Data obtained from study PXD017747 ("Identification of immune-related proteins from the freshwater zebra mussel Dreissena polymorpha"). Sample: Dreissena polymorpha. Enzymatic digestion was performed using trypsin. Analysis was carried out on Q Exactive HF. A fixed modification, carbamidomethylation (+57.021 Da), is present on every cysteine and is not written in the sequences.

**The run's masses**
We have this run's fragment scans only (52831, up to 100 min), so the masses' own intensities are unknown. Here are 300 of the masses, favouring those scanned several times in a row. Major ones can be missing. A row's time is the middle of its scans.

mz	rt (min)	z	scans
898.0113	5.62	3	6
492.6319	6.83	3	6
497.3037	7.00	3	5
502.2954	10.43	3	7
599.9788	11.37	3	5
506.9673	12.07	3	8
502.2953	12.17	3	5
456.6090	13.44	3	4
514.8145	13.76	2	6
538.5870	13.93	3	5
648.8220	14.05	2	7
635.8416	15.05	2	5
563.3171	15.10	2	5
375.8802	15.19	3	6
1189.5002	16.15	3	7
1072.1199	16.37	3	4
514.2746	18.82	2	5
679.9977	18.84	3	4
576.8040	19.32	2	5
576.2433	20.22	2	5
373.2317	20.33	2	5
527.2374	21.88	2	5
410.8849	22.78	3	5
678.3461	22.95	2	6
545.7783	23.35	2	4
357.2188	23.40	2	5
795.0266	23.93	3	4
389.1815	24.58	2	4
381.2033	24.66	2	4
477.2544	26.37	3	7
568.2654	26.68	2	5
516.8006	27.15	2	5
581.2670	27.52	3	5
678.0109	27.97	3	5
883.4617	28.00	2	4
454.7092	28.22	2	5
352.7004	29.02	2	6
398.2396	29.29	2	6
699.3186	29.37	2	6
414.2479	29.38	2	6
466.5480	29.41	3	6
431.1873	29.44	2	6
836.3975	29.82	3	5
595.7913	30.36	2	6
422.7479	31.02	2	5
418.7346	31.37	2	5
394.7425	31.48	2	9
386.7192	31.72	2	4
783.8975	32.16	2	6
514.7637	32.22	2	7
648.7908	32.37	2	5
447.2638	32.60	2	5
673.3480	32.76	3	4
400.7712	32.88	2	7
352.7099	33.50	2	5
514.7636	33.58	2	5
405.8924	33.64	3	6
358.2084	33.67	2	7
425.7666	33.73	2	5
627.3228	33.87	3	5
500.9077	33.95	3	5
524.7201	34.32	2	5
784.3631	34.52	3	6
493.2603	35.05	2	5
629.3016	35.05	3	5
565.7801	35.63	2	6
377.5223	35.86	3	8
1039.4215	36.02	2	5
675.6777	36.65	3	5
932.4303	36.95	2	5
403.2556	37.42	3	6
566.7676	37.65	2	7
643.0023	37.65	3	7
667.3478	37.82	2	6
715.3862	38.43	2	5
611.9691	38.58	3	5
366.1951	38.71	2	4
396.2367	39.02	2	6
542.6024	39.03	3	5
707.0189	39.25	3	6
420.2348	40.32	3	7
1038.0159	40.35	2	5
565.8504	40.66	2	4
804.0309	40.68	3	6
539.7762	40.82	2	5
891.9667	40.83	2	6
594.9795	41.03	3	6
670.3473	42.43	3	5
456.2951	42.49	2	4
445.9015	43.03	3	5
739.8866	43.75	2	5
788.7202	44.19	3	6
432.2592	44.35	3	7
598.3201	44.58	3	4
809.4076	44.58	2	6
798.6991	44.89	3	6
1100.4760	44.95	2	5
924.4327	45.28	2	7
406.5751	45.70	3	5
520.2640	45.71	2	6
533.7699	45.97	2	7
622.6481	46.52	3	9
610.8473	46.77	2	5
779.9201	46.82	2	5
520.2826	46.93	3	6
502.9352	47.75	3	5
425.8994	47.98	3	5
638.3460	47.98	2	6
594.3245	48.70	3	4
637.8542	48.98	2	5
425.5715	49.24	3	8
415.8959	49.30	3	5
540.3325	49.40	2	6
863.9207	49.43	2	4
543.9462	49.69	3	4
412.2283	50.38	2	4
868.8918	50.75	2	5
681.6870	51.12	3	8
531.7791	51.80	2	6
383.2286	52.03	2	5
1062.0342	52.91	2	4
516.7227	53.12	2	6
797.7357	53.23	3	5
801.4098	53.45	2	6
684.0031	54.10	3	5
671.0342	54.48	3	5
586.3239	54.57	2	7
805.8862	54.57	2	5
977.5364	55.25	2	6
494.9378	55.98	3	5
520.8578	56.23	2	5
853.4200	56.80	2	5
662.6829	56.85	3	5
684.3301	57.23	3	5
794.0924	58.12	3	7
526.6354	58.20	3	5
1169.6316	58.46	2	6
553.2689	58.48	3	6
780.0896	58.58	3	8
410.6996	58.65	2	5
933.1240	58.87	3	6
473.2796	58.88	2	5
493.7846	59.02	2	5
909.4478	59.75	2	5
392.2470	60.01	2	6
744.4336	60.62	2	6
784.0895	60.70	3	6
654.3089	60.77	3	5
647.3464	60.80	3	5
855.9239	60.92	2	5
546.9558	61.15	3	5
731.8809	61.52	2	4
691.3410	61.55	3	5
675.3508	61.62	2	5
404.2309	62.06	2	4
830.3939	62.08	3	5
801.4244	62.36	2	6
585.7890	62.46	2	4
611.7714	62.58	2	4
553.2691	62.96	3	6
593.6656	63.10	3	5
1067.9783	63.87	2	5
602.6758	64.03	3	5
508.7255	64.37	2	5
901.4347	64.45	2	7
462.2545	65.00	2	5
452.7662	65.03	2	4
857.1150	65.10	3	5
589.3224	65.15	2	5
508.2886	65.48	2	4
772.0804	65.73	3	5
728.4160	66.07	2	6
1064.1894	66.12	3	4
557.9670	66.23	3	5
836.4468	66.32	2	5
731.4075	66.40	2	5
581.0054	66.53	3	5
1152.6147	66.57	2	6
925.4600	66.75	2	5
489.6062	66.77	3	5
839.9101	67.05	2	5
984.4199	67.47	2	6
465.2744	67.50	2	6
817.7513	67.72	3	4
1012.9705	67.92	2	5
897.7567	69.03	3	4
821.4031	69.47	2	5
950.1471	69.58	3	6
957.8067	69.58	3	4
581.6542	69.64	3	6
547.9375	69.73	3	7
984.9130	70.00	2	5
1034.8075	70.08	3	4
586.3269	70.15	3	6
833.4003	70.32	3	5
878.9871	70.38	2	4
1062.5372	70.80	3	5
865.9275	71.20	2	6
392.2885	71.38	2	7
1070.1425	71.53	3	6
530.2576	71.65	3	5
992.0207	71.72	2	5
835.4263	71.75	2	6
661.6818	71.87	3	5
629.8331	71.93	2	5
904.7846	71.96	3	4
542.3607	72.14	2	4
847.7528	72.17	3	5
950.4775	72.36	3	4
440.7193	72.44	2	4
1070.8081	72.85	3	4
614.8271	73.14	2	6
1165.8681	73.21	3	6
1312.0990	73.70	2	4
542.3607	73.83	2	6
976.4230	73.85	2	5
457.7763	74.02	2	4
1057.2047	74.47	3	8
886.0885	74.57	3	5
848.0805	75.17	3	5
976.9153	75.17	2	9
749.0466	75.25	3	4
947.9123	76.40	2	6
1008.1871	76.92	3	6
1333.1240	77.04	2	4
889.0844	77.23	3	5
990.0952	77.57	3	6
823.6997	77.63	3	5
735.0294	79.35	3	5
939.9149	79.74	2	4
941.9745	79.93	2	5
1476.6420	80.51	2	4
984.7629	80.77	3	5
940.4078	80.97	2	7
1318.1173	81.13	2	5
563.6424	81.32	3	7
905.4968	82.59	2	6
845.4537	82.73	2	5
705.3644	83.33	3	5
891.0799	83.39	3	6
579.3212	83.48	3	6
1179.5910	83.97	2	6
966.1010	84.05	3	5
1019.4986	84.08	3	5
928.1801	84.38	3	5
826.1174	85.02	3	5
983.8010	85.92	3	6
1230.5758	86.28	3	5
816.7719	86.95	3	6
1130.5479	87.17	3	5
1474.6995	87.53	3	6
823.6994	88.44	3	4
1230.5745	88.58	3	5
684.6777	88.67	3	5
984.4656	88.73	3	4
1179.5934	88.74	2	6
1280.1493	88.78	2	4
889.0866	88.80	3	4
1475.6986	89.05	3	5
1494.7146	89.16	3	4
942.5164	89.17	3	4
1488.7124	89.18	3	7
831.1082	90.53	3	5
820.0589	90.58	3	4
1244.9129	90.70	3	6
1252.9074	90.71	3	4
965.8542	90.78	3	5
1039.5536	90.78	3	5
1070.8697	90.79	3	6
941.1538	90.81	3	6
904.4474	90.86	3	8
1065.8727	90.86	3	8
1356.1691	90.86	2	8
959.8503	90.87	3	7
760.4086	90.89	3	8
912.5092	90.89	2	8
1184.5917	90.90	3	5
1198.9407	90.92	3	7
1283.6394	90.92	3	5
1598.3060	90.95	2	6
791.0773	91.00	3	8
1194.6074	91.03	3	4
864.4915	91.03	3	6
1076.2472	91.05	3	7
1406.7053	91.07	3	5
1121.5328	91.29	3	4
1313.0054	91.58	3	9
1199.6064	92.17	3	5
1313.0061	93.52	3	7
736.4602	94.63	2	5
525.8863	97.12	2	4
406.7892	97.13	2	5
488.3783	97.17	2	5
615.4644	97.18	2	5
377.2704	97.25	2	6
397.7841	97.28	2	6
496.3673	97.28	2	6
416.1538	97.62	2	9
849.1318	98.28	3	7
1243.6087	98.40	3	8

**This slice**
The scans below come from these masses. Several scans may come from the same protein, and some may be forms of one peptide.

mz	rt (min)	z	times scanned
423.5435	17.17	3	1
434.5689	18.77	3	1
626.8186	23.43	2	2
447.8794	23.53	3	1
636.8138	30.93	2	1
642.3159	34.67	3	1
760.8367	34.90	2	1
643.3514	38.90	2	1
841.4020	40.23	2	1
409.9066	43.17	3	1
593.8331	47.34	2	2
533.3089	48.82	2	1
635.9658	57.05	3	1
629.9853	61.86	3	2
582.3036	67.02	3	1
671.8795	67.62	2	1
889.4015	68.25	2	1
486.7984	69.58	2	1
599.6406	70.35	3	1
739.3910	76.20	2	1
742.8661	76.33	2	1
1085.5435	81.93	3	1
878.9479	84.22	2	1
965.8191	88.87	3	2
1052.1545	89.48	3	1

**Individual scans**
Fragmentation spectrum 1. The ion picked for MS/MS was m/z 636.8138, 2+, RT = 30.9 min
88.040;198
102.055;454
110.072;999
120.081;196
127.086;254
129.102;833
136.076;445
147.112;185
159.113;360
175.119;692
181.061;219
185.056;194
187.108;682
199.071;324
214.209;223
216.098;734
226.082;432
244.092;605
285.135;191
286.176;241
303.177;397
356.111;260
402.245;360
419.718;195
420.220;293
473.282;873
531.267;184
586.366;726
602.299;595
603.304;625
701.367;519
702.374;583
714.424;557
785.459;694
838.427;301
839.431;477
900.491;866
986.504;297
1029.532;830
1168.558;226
What it could be:
* NEEDAQLAVQR (almost certain)
Protein: RRM domain-containing protein (DPMN_109978, A0A9D4KC28)
Interpreted peaks: {"immonium D": 88.040, "immonium E": 102.055, "y1": 175.119, "a2": 216.098, "b2-H2O": 226.082, "b2": 244.092, "y2": 303.177, "b3-NH3": 356.111, "y3": 402.245, "y4": 473.282, "y5": 586.366, "y6": 714.424, "y7": 785.459, "y8": 900.491, "y9": 1029.532}
Probable second peptide in the scan: SVVFHVANGGAGR (2+), giving b2 187.108, b3 286.176, y7 602.299, y8 701.367, y9 838.427

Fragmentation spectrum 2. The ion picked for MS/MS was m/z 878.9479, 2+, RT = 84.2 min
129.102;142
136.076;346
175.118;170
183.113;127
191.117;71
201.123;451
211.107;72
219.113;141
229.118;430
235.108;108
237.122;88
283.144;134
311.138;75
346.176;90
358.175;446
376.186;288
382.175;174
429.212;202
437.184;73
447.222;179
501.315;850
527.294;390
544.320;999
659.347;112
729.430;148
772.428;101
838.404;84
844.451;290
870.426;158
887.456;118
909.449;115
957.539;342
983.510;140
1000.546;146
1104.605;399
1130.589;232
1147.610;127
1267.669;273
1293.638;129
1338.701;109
What it could be:
* EVFAYFLDLDPK[Carbamyl]TR (highly likely)
Protein: Caspase-8 (DPMN_182807, A0A9D4DGD4)
Interpreted peaks: {"immonium Y": 136.076, "y1": 175.118, "int(FA-CO)": 191.117, "a2": 201.123, "b2-H2O": 211.107, "int(FA)": 219.113, "b2": 229.118, "int(AY)": 235.108, "int(YF-CO)": 283.144, "int(YF)": 311.138, "b3-H2O": 358.175, "b3": 376.186, "int(FAY)": 382.175, "b4-H2O": 429.212, "b4": 447.222, "y4-NH3": 527.294, "y4": 544.320, "y5": 659.347, "y6": 772.428, "y7": 887.456, "y8-NH3": 983.510, "y8": 1000.546, "y9-NH3": 1130.589, "y9": 1147.610, "y10-NH3": 1293.638}

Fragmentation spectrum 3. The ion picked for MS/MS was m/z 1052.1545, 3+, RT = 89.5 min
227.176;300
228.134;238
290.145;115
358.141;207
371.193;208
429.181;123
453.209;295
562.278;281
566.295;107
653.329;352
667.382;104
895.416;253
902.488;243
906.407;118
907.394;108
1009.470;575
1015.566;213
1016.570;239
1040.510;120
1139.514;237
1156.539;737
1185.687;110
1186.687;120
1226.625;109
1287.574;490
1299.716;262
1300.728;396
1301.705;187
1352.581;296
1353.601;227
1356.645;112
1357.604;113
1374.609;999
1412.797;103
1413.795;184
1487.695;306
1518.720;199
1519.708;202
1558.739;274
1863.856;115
What it could be:
* GMGTVTFETPM[Oxidation]EAVQAISMFNNQSLYDR with an M+1 precursor (highly likely)
Protein: RRM domain-containing protein (DPMN_109978, A0A9D4KC28)
Interpreted peaks: {"int(VQ)": 228.134, "y2": 290.145, "y3": 453.209, "y4": 566.295, "y5": 653.329, "y7": 895.416, "b9-H2O": 906.407, "y8": 1009.470, "y9-NH3": 1139.514, "y9": 1156.539, "y10": 1287.574, "y11-NH3": 1357.604, "y11": 1374.609, "y12": 1487.695, "y13": 1558.739}

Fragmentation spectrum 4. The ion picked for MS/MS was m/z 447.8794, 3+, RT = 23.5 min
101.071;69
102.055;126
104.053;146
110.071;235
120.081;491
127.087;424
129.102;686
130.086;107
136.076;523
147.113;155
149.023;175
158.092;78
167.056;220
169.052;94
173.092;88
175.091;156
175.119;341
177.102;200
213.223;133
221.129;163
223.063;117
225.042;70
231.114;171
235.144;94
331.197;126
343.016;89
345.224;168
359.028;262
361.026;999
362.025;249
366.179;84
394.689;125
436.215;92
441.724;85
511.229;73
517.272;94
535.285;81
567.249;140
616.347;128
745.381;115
What it could be:
* AMQEHEVGDGIR (highly likely)
Protein: Transmembrane protein 143 (DPMN_176870, A0A9D4E9X7)
Interpreted peaks: {"immonium Q": 101.071, "immonium E": 102.055, "immonium M": 104.053, "immonium H": 110.071, "y1-NH3": 158.092, "a2": 175.091, "y1": 175.119, "y3": 345.224, "y8^2+": 441.724, "y5": 517.272, "y6": 616.347, "y7": 745.381}

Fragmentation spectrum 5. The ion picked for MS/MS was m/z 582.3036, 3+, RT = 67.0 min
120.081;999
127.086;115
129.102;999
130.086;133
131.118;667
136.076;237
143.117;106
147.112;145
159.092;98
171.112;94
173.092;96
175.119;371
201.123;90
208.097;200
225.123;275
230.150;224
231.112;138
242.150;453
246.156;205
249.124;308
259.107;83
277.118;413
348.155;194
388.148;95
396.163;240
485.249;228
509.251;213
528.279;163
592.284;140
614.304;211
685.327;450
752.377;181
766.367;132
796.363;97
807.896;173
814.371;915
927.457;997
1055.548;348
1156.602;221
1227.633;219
What it could be:
* LQFEATKIEAEFYR (almost certain)
Protein: Nucleosome assembly protein 1-like 1 (DPMN_000797, A0A9D4RQ98)
Interpreted peaks: {"immonium F": 120.081, "immonium Y": 136.076, "int(AT)": 173.092, "y1": 175.119, "b2-NH3": 225.123, "int(TK)": 230.150, "b2": 242.150, "int(FE-CO)": 249.124, "int(FE-H2O)": 259.107, "int(FE)": 277.118, "int(FEA)": 348.155, "y3": 485.249, "y8^2+": 528.279, "y5": 685.327, "y12^2+": 752.377, "y6-H2O": 796.363, "y13-NH3^2+": 807.896, "y6": 814.371, "y7": 927.457, "y8": 1055.548, "y9": 1156.602, "y10": 1227.633}

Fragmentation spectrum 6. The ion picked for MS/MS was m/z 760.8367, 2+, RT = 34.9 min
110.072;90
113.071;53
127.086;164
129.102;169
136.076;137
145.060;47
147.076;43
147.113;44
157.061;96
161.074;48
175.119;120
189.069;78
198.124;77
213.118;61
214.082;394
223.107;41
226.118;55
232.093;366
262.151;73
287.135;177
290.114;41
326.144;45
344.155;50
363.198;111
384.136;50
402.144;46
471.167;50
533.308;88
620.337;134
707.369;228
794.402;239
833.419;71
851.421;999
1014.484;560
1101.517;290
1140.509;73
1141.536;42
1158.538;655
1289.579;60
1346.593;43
What it could be:
* SSGMGSYGSSSGLTSR (almost certain)
Protein: RRM domain-containing protein (DPMN_109978, A0A9D4KC28)
Interpreted peaks: {"immonium Y": 136.076, "int(SG)": 145.060, "a2": 147.076, "b2-H2O": 157.061, "int(GM-CO)": 161.074, "y1": 175.119, "int(GM)": 189.069, "b3-H2O": 214.082, "b3": 232.093, "y2": 262.151, "y3": 363.198, "b5-H2O": 402.144, "y5": 533.308, "y6": 620.337, "y7": 707.369, "y8": 794.402, "y9-H2O": 833.419, "y9": 851.421, "y10": 1014.484, "y11": 1101.517, "y12": 1158.538, "y13": 1289.579, "y14": 1346.593}

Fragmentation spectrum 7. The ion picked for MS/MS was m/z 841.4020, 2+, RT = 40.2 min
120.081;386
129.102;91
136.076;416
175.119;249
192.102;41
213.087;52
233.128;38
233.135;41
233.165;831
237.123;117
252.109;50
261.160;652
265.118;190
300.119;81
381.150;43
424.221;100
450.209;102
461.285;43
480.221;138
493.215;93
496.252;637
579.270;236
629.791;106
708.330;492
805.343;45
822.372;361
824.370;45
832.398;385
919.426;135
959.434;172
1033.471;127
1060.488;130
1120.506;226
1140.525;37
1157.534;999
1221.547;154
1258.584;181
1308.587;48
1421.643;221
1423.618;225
What it could be:
* FIYTPTHNPDGTYR (almost certain)
Protein: Uncharacterized protein (DPMN_101636, A0A9D4RA92)
Interpreted peaks: {"immonium F": 120.081, "immonium Y": 136.076, "y1": 175.119, "int(PD)": 213.087, "a2": 233.165, "int(YT-CO)": 237.123, "int(HN)": 252.109, "b2": 261.160, "int(YT)": 265.118, "b3": 424.221, "int(PTHN)": 450.209, "y8^2+": 480.221, "y4": 496.252, "y10^2+": 579.270, "y11^2+": 629.791, "y6": 708.330, "y7-NH3": 805.343, "y7": 822.372, "p-H2O^2+": 832.398, "y8": 959.434, "y9": 1060.488, "y10": 1157.534, "y11": 1258.584, "y12": 1421.643}
Probable second peptide in the scan: YPDSTSNSPLECASR (2+), giving y4 493.215, y8 919.426, y9 1033.471, y10 1120.506, y11 1221.547, y12 1308.587, y13 1423.618

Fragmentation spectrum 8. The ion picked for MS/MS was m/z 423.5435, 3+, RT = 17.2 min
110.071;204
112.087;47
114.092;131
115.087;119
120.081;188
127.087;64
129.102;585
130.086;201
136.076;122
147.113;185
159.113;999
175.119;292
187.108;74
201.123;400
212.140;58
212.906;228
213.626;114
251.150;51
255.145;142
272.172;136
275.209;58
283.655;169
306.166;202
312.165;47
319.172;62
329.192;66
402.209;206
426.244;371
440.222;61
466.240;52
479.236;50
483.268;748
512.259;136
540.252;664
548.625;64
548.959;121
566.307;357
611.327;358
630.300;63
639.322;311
What it could be:
* GRDGPGVM[Oxidation]GPGPR (almost certain)
Protein: RRM domain-containing protein (DPMN_109978, A0A9D4KC28)
Interpreted peaks: {"immonium R-NH3": 112.087, "y1": 175.119, "y4^2+": 213.626, "y2-NH3": 255.145, "y2": 272.172, "y3-NH3": 312.165, "y3": 329.192, "p-CH4SO^3+": 402.209, "y4": 426.244, "y5-NH3": 466.240, "y5": 483.268, "a6": 512.259, "b6": 540.252, "y6-CH4SO": 566.307, "a7": 611.327, "y6": 630.300, "b7": 639.322}

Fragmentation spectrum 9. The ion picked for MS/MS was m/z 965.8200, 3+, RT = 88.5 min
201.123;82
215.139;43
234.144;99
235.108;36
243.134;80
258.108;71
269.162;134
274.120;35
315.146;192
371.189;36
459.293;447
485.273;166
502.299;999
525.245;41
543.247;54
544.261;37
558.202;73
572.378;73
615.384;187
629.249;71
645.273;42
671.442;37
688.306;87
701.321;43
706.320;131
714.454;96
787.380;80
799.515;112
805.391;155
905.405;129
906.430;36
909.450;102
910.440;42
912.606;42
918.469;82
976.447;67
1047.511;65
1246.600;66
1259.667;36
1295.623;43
What it could be:
* EVWQYVLEQAGFSVDDDSLVIPK[Carbamyl]SK (about even)
Protein: Caspase-8 (DPMN_182807, A0A9D4DGD4), if the peptide is right
Interpreted peaks: {"a2": 201.123, "int(LE-CO)": 215.139, "y2": 234.144, "int(FS)": 235.108, "int(LE)": 243.134, "int(EQ)": 258.108, "int(PK[Carbamyl])": 269.162, "int(WQ)": 315.146, "y4-NH3": 485.273, "y4": 502.299, "b4-H2O": 525.245, "b4": 543.247, "y5": 615.384, "b5-H2O": 688.306, "b5": 706.320, "y6": 714.454, "b6-H2O": 787.380, "b6": 805.391, "b7": 918.469, "b8": 1047.511, "b10": 1246.600, "y11": 1259.667}

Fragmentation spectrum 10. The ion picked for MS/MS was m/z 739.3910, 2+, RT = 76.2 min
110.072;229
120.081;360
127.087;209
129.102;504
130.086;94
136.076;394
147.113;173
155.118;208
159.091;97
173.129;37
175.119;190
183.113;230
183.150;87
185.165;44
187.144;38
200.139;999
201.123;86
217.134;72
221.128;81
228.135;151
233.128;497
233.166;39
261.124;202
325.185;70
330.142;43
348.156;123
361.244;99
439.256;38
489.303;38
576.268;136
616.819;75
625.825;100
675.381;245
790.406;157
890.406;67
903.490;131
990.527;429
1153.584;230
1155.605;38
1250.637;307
What it could be:
* NLPYSLDWQTLK (almost certain)
Protein: RRM domain-containing protein (DPMN_109978, A0A9D4KC28)
Interpreted peaks: {"y1-H2O": 129.102, "y1-NH3": 130.086, "immonium Y": 136.076, "y1": 147.113, "immonium W": 159.091, "int(SL-CO)": 173.129, "int(SL-H2O)": 183.113, "a2": 200.139, "int(SL)": 201.123, "b2": 228.135, "int(PY-CO)": 233.128, "int(PY)": 261.124, "b3": 325.185, "int(PYS-H2O)": 330.142, "int(PYS)": 348.156, "y3": 361.244, "y4": 489.303, "int(PYSLD)": 576.268, "y10-H2O^2+": 616.819, "y10^2+": 625.825, "y5": 675.381, "y6": 790.406, "y7": 903.490, "y8": 990.527, "y9": 1153.584, "y10": 1250.637}

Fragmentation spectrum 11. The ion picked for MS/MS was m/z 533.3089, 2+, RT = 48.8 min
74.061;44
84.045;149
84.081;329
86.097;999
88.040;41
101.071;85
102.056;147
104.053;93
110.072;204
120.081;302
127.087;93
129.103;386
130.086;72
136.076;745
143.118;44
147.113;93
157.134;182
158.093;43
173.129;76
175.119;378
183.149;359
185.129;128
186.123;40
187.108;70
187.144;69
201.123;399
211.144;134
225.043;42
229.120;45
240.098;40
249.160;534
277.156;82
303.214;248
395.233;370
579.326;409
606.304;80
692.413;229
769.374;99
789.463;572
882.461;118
What it could be:
* YLPLFEKR (almost certain)
Protein: Nucleosome assembly protein 1-like 1 (DPMN_000797, A0A9D4RQ98)
Interpreted peaks: {"immonium E-H2O": 84.045, "immonium K-NH3": 84.081, "immonium L/I": 86.097, "immonium E": 102.056, "immonium F": 120.081, "immonium Y": 136.076, "y1-NH3": 158.093, "y1": 175.119, "int(LP-CO)": 183.149, "int(LP)": 211.144, "a2": 249.160, "b2": 277.156, "y2": 303.214, "y6^2+": 395.233, "y4": 579.326, "y5": 692.413, "y6": 789.463}

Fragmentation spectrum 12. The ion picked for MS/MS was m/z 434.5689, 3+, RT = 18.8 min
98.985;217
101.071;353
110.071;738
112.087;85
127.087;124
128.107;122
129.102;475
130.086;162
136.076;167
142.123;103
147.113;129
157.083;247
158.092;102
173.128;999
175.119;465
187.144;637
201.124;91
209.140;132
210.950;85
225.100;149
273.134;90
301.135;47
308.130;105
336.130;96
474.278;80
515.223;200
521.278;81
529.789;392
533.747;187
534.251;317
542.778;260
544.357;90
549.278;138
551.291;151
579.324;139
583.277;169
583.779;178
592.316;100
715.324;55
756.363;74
What it could be:
* TVNREDLQK[Carbamyl]R (less likely)
Protein: Uncharacterized protein (DPMN_101636, A0A9D4RA92), if the peptide is right
Interpreted peaks: {"immonium Q": 101.071, "immonium R-NH3": 112.087, "y1-NH3": 158.092, "a2": 173.128, "y1": 175.119, "b2": 201.124, "y3": 474.278, "int(NRED)": 515.223, "y8-NH3^2+": 542.778, "y8^2+": 551.291, "b5-NH3": 583.277, "y9-NH3^2+": 592.316}

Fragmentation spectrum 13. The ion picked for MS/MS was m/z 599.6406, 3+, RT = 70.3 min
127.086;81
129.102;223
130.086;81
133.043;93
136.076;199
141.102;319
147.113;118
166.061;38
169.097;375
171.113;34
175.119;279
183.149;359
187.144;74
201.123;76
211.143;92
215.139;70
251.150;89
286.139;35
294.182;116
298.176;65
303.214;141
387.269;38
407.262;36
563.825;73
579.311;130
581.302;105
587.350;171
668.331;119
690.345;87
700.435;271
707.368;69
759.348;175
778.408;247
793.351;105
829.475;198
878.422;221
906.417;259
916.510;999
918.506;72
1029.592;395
What it could be:
* ELRAECFIAQGDLFK (almost certain)
Protein: J domain-containing protein (DPMN_133237, A0A9D4FWL6)
Interpreted peaks: {"y1-H2O": 129.102, "y1-NH3": 130.086, "immonium C(cam)": 133.043, "y1": 147.113, "a2": 215.139, "int(GDL)": 286.139, "y2": 294.182, "y3": 407.262, "y5": 579.311, "b5-H2O": 581.302, "y6-NH3": 690.345, "y6": 707.368, "b6": 759.348, "y7": 778.408, "a7": 878.422, "b7": 906.417}
Probable second peptide in the scan: APISELAEIVR (2+), giving b2 169.097, y1 175.119, y3 387.269, y5 587.350, y6 700.435, y7 829.475, y8 916.510, y9 1029.592

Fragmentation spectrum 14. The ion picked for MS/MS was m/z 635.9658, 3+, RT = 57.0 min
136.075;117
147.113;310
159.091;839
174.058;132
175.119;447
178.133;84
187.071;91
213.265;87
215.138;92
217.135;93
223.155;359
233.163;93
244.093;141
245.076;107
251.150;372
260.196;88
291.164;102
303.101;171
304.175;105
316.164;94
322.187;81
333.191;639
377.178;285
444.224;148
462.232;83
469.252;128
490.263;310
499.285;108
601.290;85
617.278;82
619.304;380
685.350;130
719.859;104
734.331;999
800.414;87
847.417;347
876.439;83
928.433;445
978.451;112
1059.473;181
What it could be:
* KQELGEQDMIDELSDR (almost certain)
Protein: Caspase-8 (DPMN_182807, A0A9D4DGD4)
Interpreted peaks: {"y1": 175.119, "int(GE)": 187.071, "int(QD)": 244.093, "int(DE)": 245.076, "y3": 377.178, "y4": 490.263, "b4": 499.285, "y5-H2O": 601.290, "y5": 619.304, "b6": 685.350, "y6": 734.331, "y7": 847.417, "b8": 928.433, "y8": 978.451, "b9": 1059.473}

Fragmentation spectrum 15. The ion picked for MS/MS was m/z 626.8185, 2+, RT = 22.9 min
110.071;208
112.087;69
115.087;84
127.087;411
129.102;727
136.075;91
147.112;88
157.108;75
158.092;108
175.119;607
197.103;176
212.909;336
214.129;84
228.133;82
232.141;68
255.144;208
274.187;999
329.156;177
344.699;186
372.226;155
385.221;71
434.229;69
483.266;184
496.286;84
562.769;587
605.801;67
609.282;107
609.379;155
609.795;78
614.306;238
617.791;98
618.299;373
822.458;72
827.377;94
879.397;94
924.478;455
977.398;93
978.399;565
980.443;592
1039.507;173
Compared with scan 8, this peptide measures about 15.99 Da lighter. Recurring here: scan 8's y1 and y5. Moved by the same mass: scan 8's y6 to 614.306.
What it could be:
* GRDGPGVMGPGPR (highly likely)
Protein: RRM domain-containing protein (DPMN_109978, A0A9D4KC28)
Interpreted peaks: {"immonium R-NH3": 112.087, "y1-H2O": 157.108, "y1-NH3": 158.092, "y1": 175.119, "b2-NH3": 197.103, "b2": 214.129, "y2-NH3": 255.144, "b3": 329.156, "y9^2+": 434.229, "y5": 483.266, "y6": 614.306, "p-NH3^2+": 618.299, "b9": 827.377, "y10": 924.478, "y11": 1039.507}

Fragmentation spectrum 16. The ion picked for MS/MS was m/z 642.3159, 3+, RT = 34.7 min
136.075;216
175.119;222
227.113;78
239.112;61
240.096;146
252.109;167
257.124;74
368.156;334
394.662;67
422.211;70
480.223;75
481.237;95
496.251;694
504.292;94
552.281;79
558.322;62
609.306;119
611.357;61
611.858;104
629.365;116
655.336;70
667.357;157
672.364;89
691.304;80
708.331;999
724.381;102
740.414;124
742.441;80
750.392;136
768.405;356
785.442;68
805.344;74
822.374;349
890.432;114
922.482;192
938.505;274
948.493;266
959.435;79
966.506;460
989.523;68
Relative to scan 7, this peptide measures about 243.14 Da heavier. The peaks in common include that scan's y1, y4, y6, y7, y8 and y8^2+. Shifted by that mass: scan 7's b2 to 504.292 (b4 here), b3 to 667.357 (b5 here).
What it could be:
* SRFIYTPTHNPDGTYR (almost certain)
Protein: Uncharacterized protein (DPMN_101636, A0A9D4RA92)
Interpreted peaks: {"immonium Y": 136.075, "y1": 175.119, "b2-NH3": 227.113, "int(TH)": 239.112, "int(HN)": 252.109, "y8^2+": 480.223, "y4": 496.251, "b4": 504.292, "b9^2+": 552.281, "b10^2+": 609.306, "b5": 667.357, "y6-NH3": 691.304, "y6": 708.331, "a6": 740.414, "b6-H2O": 750.392, "b6": 768.405, "y7-NH3": 805.344, "y7": 822.374, "a8": 938.505, "b8-H2O": 948.493, "y8": 959.435, "b8": 966.506}

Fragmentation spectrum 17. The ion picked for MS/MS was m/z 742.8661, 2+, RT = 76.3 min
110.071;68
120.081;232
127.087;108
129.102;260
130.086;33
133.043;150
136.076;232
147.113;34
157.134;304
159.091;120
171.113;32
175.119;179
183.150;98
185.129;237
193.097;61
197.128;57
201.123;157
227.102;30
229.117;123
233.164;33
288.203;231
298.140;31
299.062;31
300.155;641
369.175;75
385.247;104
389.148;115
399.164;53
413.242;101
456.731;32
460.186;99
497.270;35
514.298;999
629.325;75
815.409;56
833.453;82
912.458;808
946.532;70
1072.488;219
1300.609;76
What it could be:
* AIDLCPWDPELR (almost certain)
Protein: J domain-containing protein (DPMN_133237, A0A9D4FWL6)
Interpreted peaks: {"immonium C(cam)": 133.043, "a2": 157.134, "immonium W": 159.091, "y1": 175.119, "b2": 185.129, "int(ID-CO)": 201.123, "int(PE)": 227.102, "int(ID)": 229.117, "y2": 288.203, "b3": 300.155, "a4": 385.247, "int(DLC)": 389.148, "int(PWD)": 399.164, "b4": 413.242, "y7^2+": 456.731, "y4-NH3": 497.270, "y4": 514.298, "y5": 629.325, "y6": 815.409, "y7": 912.458, "y8": 1072.488, "y10": 1300.609}

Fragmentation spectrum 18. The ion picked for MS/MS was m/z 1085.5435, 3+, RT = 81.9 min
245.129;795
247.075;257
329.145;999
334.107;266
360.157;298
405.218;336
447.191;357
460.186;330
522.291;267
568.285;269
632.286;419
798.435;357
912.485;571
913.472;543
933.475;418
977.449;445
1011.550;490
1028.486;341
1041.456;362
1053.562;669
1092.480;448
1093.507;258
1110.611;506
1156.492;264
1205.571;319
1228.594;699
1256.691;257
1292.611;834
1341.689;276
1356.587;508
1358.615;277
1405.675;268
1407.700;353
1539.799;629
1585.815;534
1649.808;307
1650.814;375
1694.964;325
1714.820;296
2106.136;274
What it could be:
* NVDMLSDMIQ[Deamidated]PADEPILNHLQDIKVEFK with an M+1 precursor (less likely)
* NVDMLSDMIQPADEPILNHLQDIKVEFK with an M+2 precursor (less likely)
The extra dalton could be deamidation or an isotope peak.
Protein: Nucleosome assembly protein 1-like 1 (DPMN_000797, A0A9D4RQ98), if the peptide is right
Interpreted peaks, assuming the first: {"b3": 329.145, "int(SDM)": 334.107, "int(DML)": 360.157, "int(DMLS)": 447.191, "b4": 460.186, "y4": 522.291, "y18^2+": 1053.562, "y10": 1256.691, "y18": 2106.136}

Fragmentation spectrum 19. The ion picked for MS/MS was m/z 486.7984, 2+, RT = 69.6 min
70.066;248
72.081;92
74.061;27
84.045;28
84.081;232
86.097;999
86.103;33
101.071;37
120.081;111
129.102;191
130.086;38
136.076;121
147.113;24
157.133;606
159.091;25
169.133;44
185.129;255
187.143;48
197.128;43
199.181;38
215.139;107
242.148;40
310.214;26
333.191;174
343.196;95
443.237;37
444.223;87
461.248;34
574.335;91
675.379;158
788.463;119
What it could be:
* ALLTLQWK (almost certain)
Protein: Uncharacterized protein (DPMN_127737, A0A9D4H2K2)
Interpreted peaks: {"immonium T": 74.061, "immonium Q-NH3": 84.045, "immonium K-NH3": 84.081, "immonium L/I": 86.097, "immonium Q": 101.071, "y1-H2O": 129.102, "y1-NH3": 130.086, "y1": 147.113, "a2": 157.133, "immonium W": 159.091, "b2": 185.129, "int(LT-CO)": 187.143, "int(LT-H2O)": 197.128, "int(LT)": 215.139, "int(LQ)": 242.148, "y2": 333.191, "int(TLQ)": 343.196, "y3-H2O": 443.237, "y3-NH3": 444.223, "y3": 461.248, "y4": 574.335, "y5": 675.379, "y6": 788.463}

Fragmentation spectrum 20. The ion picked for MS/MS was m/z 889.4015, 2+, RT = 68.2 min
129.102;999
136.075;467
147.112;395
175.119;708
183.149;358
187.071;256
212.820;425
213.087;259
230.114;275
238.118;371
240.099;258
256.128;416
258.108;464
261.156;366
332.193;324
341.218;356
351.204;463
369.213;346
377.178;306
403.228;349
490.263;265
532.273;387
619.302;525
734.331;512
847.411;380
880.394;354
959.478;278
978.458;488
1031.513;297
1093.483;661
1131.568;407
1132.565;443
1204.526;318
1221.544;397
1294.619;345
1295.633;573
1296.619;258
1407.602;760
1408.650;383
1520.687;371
Compared with scan 14, the neutral mass is about 128.09 Da lighter. Recurring here: that scan's y1, y3, y4, y5, y6, y7 and y8.
What it could be:
* QELGEQDMIDELSDR (almost certain)
Protein: Caspase-8 (DPMN_182807, A0A9D4DGD4)
Interpreted peaks: {"y1": 175.119, "int(GE)": 187.071, "a2": 230.114, "b2-H2O": 240.099, "b2": 258.108, "y3": 377.178, "y4": 490.263, "y5": 619.302, "y6": 734.331, "y7": 847.411, "p-H2O^2+": 880.394, "y8": 978.458, "y9": 1093.483, "y10-NH3": 1204.526, "y10": 1221.544, "y12": 1407.602, "y13": 1520.687}
Probable second peptide in the scan: LPGTIYTAAQEVEAAGGK (2+), giving y1 147.112, y3 261.156, y4 332.193, b4 369.213, y5 403.228, y6 532.273, y10 959.478, y12 1131.568, y13 1294.619

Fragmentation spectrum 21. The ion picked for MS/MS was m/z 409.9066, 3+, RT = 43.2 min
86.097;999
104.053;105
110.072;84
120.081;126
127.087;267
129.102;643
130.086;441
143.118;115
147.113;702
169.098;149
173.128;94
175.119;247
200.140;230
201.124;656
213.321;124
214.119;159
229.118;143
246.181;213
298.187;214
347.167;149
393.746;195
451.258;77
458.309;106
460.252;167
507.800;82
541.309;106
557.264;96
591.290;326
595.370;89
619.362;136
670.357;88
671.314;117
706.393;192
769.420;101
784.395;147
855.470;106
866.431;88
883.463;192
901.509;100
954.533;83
What it could be:
* VNIDGRDIVVK (almost certain)
Protein: RRM domain-containing protein (DPMN_109978, A0A9D4KC28)
Interpreted peaks: {"immonium L/I": 86.097, "y1-H2O": 129.102, "y1-NH3": 130.086, "y1": 147.113, "y3^2+": 173.128, "int(ID-CO)": 201.124, "b2": 214.119, "int(ID)": 229.118, "y2": 246.181, "y7^2+": 393.746, "y8^2+": 451.258, "y9^2+": 507.800, "b10^2+": 541.309, "a8": 855.470, "b8-NH3": 866.431, "b8": 883.463, "y8": 901.509}

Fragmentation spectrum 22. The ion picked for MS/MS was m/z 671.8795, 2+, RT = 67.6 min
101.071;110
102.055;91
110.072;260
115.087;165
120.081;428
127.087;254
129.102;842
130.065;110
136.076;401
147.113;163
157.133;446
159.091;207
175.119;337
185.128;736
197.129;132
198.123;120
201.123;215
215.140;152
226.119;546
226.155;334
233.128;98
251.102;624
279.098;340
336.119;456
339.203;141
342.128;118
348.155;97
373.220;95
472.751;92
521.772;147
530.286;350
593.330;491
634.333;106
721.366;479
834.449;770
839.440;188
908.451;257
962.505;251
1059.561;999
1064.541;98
What it could be:
* ALVPQLSTMNIR (almost certain)
Protein: Dehydrogenase/reductase SDR family member 4 (DPMN_171390, A0A9D4E0C3)
Interpreted peaks: {"immonium Q": 101.071, "a2": 157.133, "y1": 175.119, "b2": 185.128, "int(PQL)": 339.203, "y8-H2O^2+": 472.751, "y9-NH3^2+": 521.772, "y9^2+": 530.286, "y5": 634.333, "y6": 721.366, "y7": 834.449, "y8": 962.505, "y9": 1059.561}

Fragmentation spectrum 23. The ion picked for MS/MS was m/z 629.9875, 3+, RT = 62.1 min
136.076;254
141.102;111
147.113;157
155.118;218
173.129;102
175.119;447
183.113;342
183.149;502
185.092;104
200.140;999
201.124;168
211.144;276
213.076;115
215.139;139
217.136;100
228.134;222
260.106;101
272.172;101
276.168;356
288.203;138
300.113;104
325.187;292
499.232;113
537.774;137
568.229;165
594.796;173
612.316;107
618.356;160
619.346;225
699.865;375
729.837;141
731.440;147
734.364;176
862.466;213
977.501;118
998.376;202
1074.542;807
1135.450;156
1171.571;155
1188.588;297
What it could be:
* NLFDPINPDKDTIETR (almost certain)
Protein: Transmembrane protein 143 (DPMN_176870, A0A9D4E9X7)
Interpreted peaks: {"y1": 175.119, "int(PI-CO)": 183.149, "a2": 200.140, "int(PI)": 211.144, "int(TI)": 215.139, "b2": 228.134, "y2": 276.168, "int(PIN)": 325.187, "y9^2+": 537.774, "y10^2+": 594.796, "y5": 619.346, "y12^2+": 699.865, "y6": 734.364, "y7": 862.466, "y8": 977.501, "y9": 1074.542, "y10-NH3": 1171.571, "y10": 1188.588}

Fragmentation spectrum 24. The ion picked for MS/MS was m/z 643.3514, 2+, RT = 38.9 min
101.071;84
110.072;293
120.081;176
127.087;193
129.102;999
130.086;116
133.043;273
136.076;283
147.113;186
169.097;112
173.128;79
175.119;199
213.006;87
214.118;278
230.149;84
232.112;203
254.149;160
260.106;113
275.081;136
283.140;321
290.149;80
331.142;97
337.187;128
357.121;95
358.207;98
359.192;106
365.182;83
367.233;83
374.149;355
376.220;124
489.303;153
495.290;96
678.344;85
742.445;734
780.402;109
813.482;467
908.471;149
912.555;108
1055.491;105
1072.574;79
What it could be:
* VNCVAPGVIQTK (almost certain)
Protein: Dehydrogenase/reductase SDR family member 4 (DPMN_171390, A0A9D4E0C3)
Interpreted peaks: {"immonium Q": 101.071, "y1-H2O": 129.102, "y1-NH3": 130.086, "immonium C(cam)": 133.043, "y1": 147.113, "b2": 214.118, "y2-H2O": 230.149, "int(PGV)": 254.149, "int(CVA)": 331.142, "b3-NH3": 357.121, "y3-H2O": 358.207, "y3-NH3": 359.192, "int(PGVI)": 367.233, "b3": 374.149, "y3": 376.220, "y4": 489.303, "int(PGVIQ)": 495.290, "y7": 742.445, "y8": 813.482, "y9": 912.555, "y10": 1072.574}

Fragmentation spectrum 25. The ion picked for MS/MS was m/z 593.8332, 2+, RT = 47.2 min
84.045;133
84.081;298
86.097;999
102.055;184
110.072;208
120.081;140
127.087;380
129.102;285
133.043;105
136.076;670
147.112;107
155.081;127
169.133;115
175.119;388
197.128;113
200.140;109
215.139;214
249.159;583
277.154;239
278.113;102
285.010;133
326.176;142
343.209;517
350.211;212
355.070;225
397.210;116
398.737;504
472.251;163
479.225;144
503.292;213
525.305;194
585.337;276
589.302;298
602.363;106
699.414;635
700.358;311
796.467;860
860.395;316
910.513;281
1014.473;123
What it could be:
* IYNPPVTLNR (almost certain)
Protein: Uncharacterized protein (DPMN_101636, A0A9D4RA92)
Interpreted peaks: {"immonium L/I": 86.097, "immonium Y": 136.076, "int(PV-CO)": 169.133, "y1": 175.119, "int(PV)": 197.128, "int(TL)": 215.139, "a2": 249.159, "b2": 277.154, "int(YN)": 278.113, "y6^2+": 350.211, "y7^2+": 398.737, "y4": 503.292, "int(PVTLN)": 525.305, "y5-NH3": 585.337, "y5": 602.363, "y6": 699.414, "y7": 796.467, "y8": 910.513}

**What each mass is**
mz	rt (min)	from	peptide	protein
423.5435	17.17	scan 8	GRDGPGVM[Oxidation]GPGPR	RRM domain-containing protein (A0A9D4KC28)
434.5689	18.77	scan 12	TVNREDLQK[Carbamyl]R (only a guess)	Uncharacterized protein (A0A9D4RA92), if the peptide is right
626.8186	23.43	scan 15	GRDGPGVMGPGPR	RRM domain-containing protein (A0A9D4KC28)
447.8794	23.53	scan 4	AMQEHEVGDGIR	Transmembrane protein 143 (A0A9D4E9X7)
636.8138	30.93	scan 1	NEEDAQLAVQR	RRM domain-containing protein (A0A9D4KC28)
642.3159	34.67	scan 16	SRFIYTPTHNPDGTYR	Uncharacterized protein (A0A9D4RA92)
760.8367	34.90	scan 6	SSGMGSYGSSSGLTSR	RRM domain-containing protein (A0A9D4KC28)
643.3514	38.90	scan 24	VNCVAPGVIQTK	Dehydrogenase/reductase SDR family member 4 (A0A9D4E0C3)
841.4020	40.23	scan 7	FIYTPTHNPDGTYR	Uncharacterized protein (A0A9D4RA92)
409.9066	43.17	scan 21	VNIDGRDIVVK	RRM domain-containing protein (A0A9D4KC28)
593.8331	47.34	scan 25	IYNPPVTLNR	Uncharacterized protein (A0A9D4RA92)
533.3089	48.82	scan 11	YLPLFEKR	Nucleosome assembly protein 1-like 1 (A0A9D4RQ98)
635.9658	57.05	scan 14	KQELGEQDMIDELSDR	Caspase-8 (A0A9D4DGD4)
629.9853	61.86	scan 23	NLFDPINPDKDTIETR	Transmembrane protein 143 (A0A9D4E9X7)
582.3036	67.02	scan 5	LQFEATKIEAEFYR	Nucleosome assembly protein 1-like 1 (A0A9D4RQ98)
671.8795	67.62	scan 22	ALVPQLSTMNIR	Dehydrogenase/reductase SDR family member 4 (A0A9D4E0C3)
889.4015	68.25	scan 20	QELGEQDMIDELSDR	Caspase-8 (A0A9D4DGD4)
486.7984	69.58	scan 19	ALLTLQWK	Uncharacterized protein (A0A9D4H2K2)
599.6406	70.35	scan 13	ELRAECFIAQGDLFK	J domain-containing protein (A0A9D4FWL6)
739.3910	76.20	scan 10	NLPYSLDWQTLK	RRM domain-containing protein (A0A9D4KC28)
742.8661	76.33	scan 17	AIDLCPWDPELR	J domain-containing protein (A0A9D4FWL6)
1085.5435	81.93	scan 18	NVDMLSDMIQ[Deamidated]PADEPILNHLQDIKVEFK with an M+1 precursor (only a guess)	Nucleosome assembly protein 1-like 1 (A0A9D4RQ98), if the peptide is right
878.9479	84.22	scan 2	EVFAYFLDLDPK[Carbamyl]TR	Caspase-8 (A0A9D4DGD4)
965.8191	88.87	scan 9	EVWQYVLEQAGFSVDDDSLVIPK[Carbamyl]SK (only a guess)	Caspase-8 (A0A9D4DGD4), if the peptide is right
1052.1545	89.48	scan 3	GMGTVTFETPM[Oxidation]EAVQAISMFNNQSLYDR with an M+1 precursor	RRM domain-containing protein (A0A9D4KC28)

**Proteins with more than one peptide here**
- Scans 1, 3, 6, 8, 10, 15 and 21: 6 peptides of RRM domain-containing protein (DPMN_109978, A0A9D4KC28). These scans cover residues 69-81, 167-194, 358-373, 406-417, 449-459 and 463-473 of its 476 residues.
- Scans 2, 14 and 20: 3 peptides of Caspase-8 (DPMN_182807, A0A9D4DGD4). These scans cover residues 444-459 and 591-604 of its 780 residues. Scan 9 may belong here too.
- Scans 4 and 23: 2 peptides of Transmembrane protein 143 (DPMN_176870, A0A9D4E9X7). These scans cover residues 173-188 and 226-237 of its 548 residues.
- Scans 5 and 11: 2 peptides of Nucleosome assembly protein 1-like 1 (DPMN_000797, A0A9D4RQ98). These scans cover residues 85-98 and 111-118 of its 409 residues. Scan 18 may belong here too.
- Scans 7, 16 and 25: 3 peptides of Uncharacterized protein (DPMN_101636, A0A9D4RA92). These scans cover residues 6-31 of its 123 residues. Scan 12 may belong here too.
- Scans 13 and 17: 2 peptides of J domain-containing protein (DPMN_133237, A0A9D4FWL6). These scans cover residues 180-206 of its 455 residues.
- Scans 22 and 24: 2 peptides of Dehydrogenase/reductase SDR family member 4 (DPMN_171390, A0A9D4E0C3). These scans cover residues 196-219 of its 279 residues.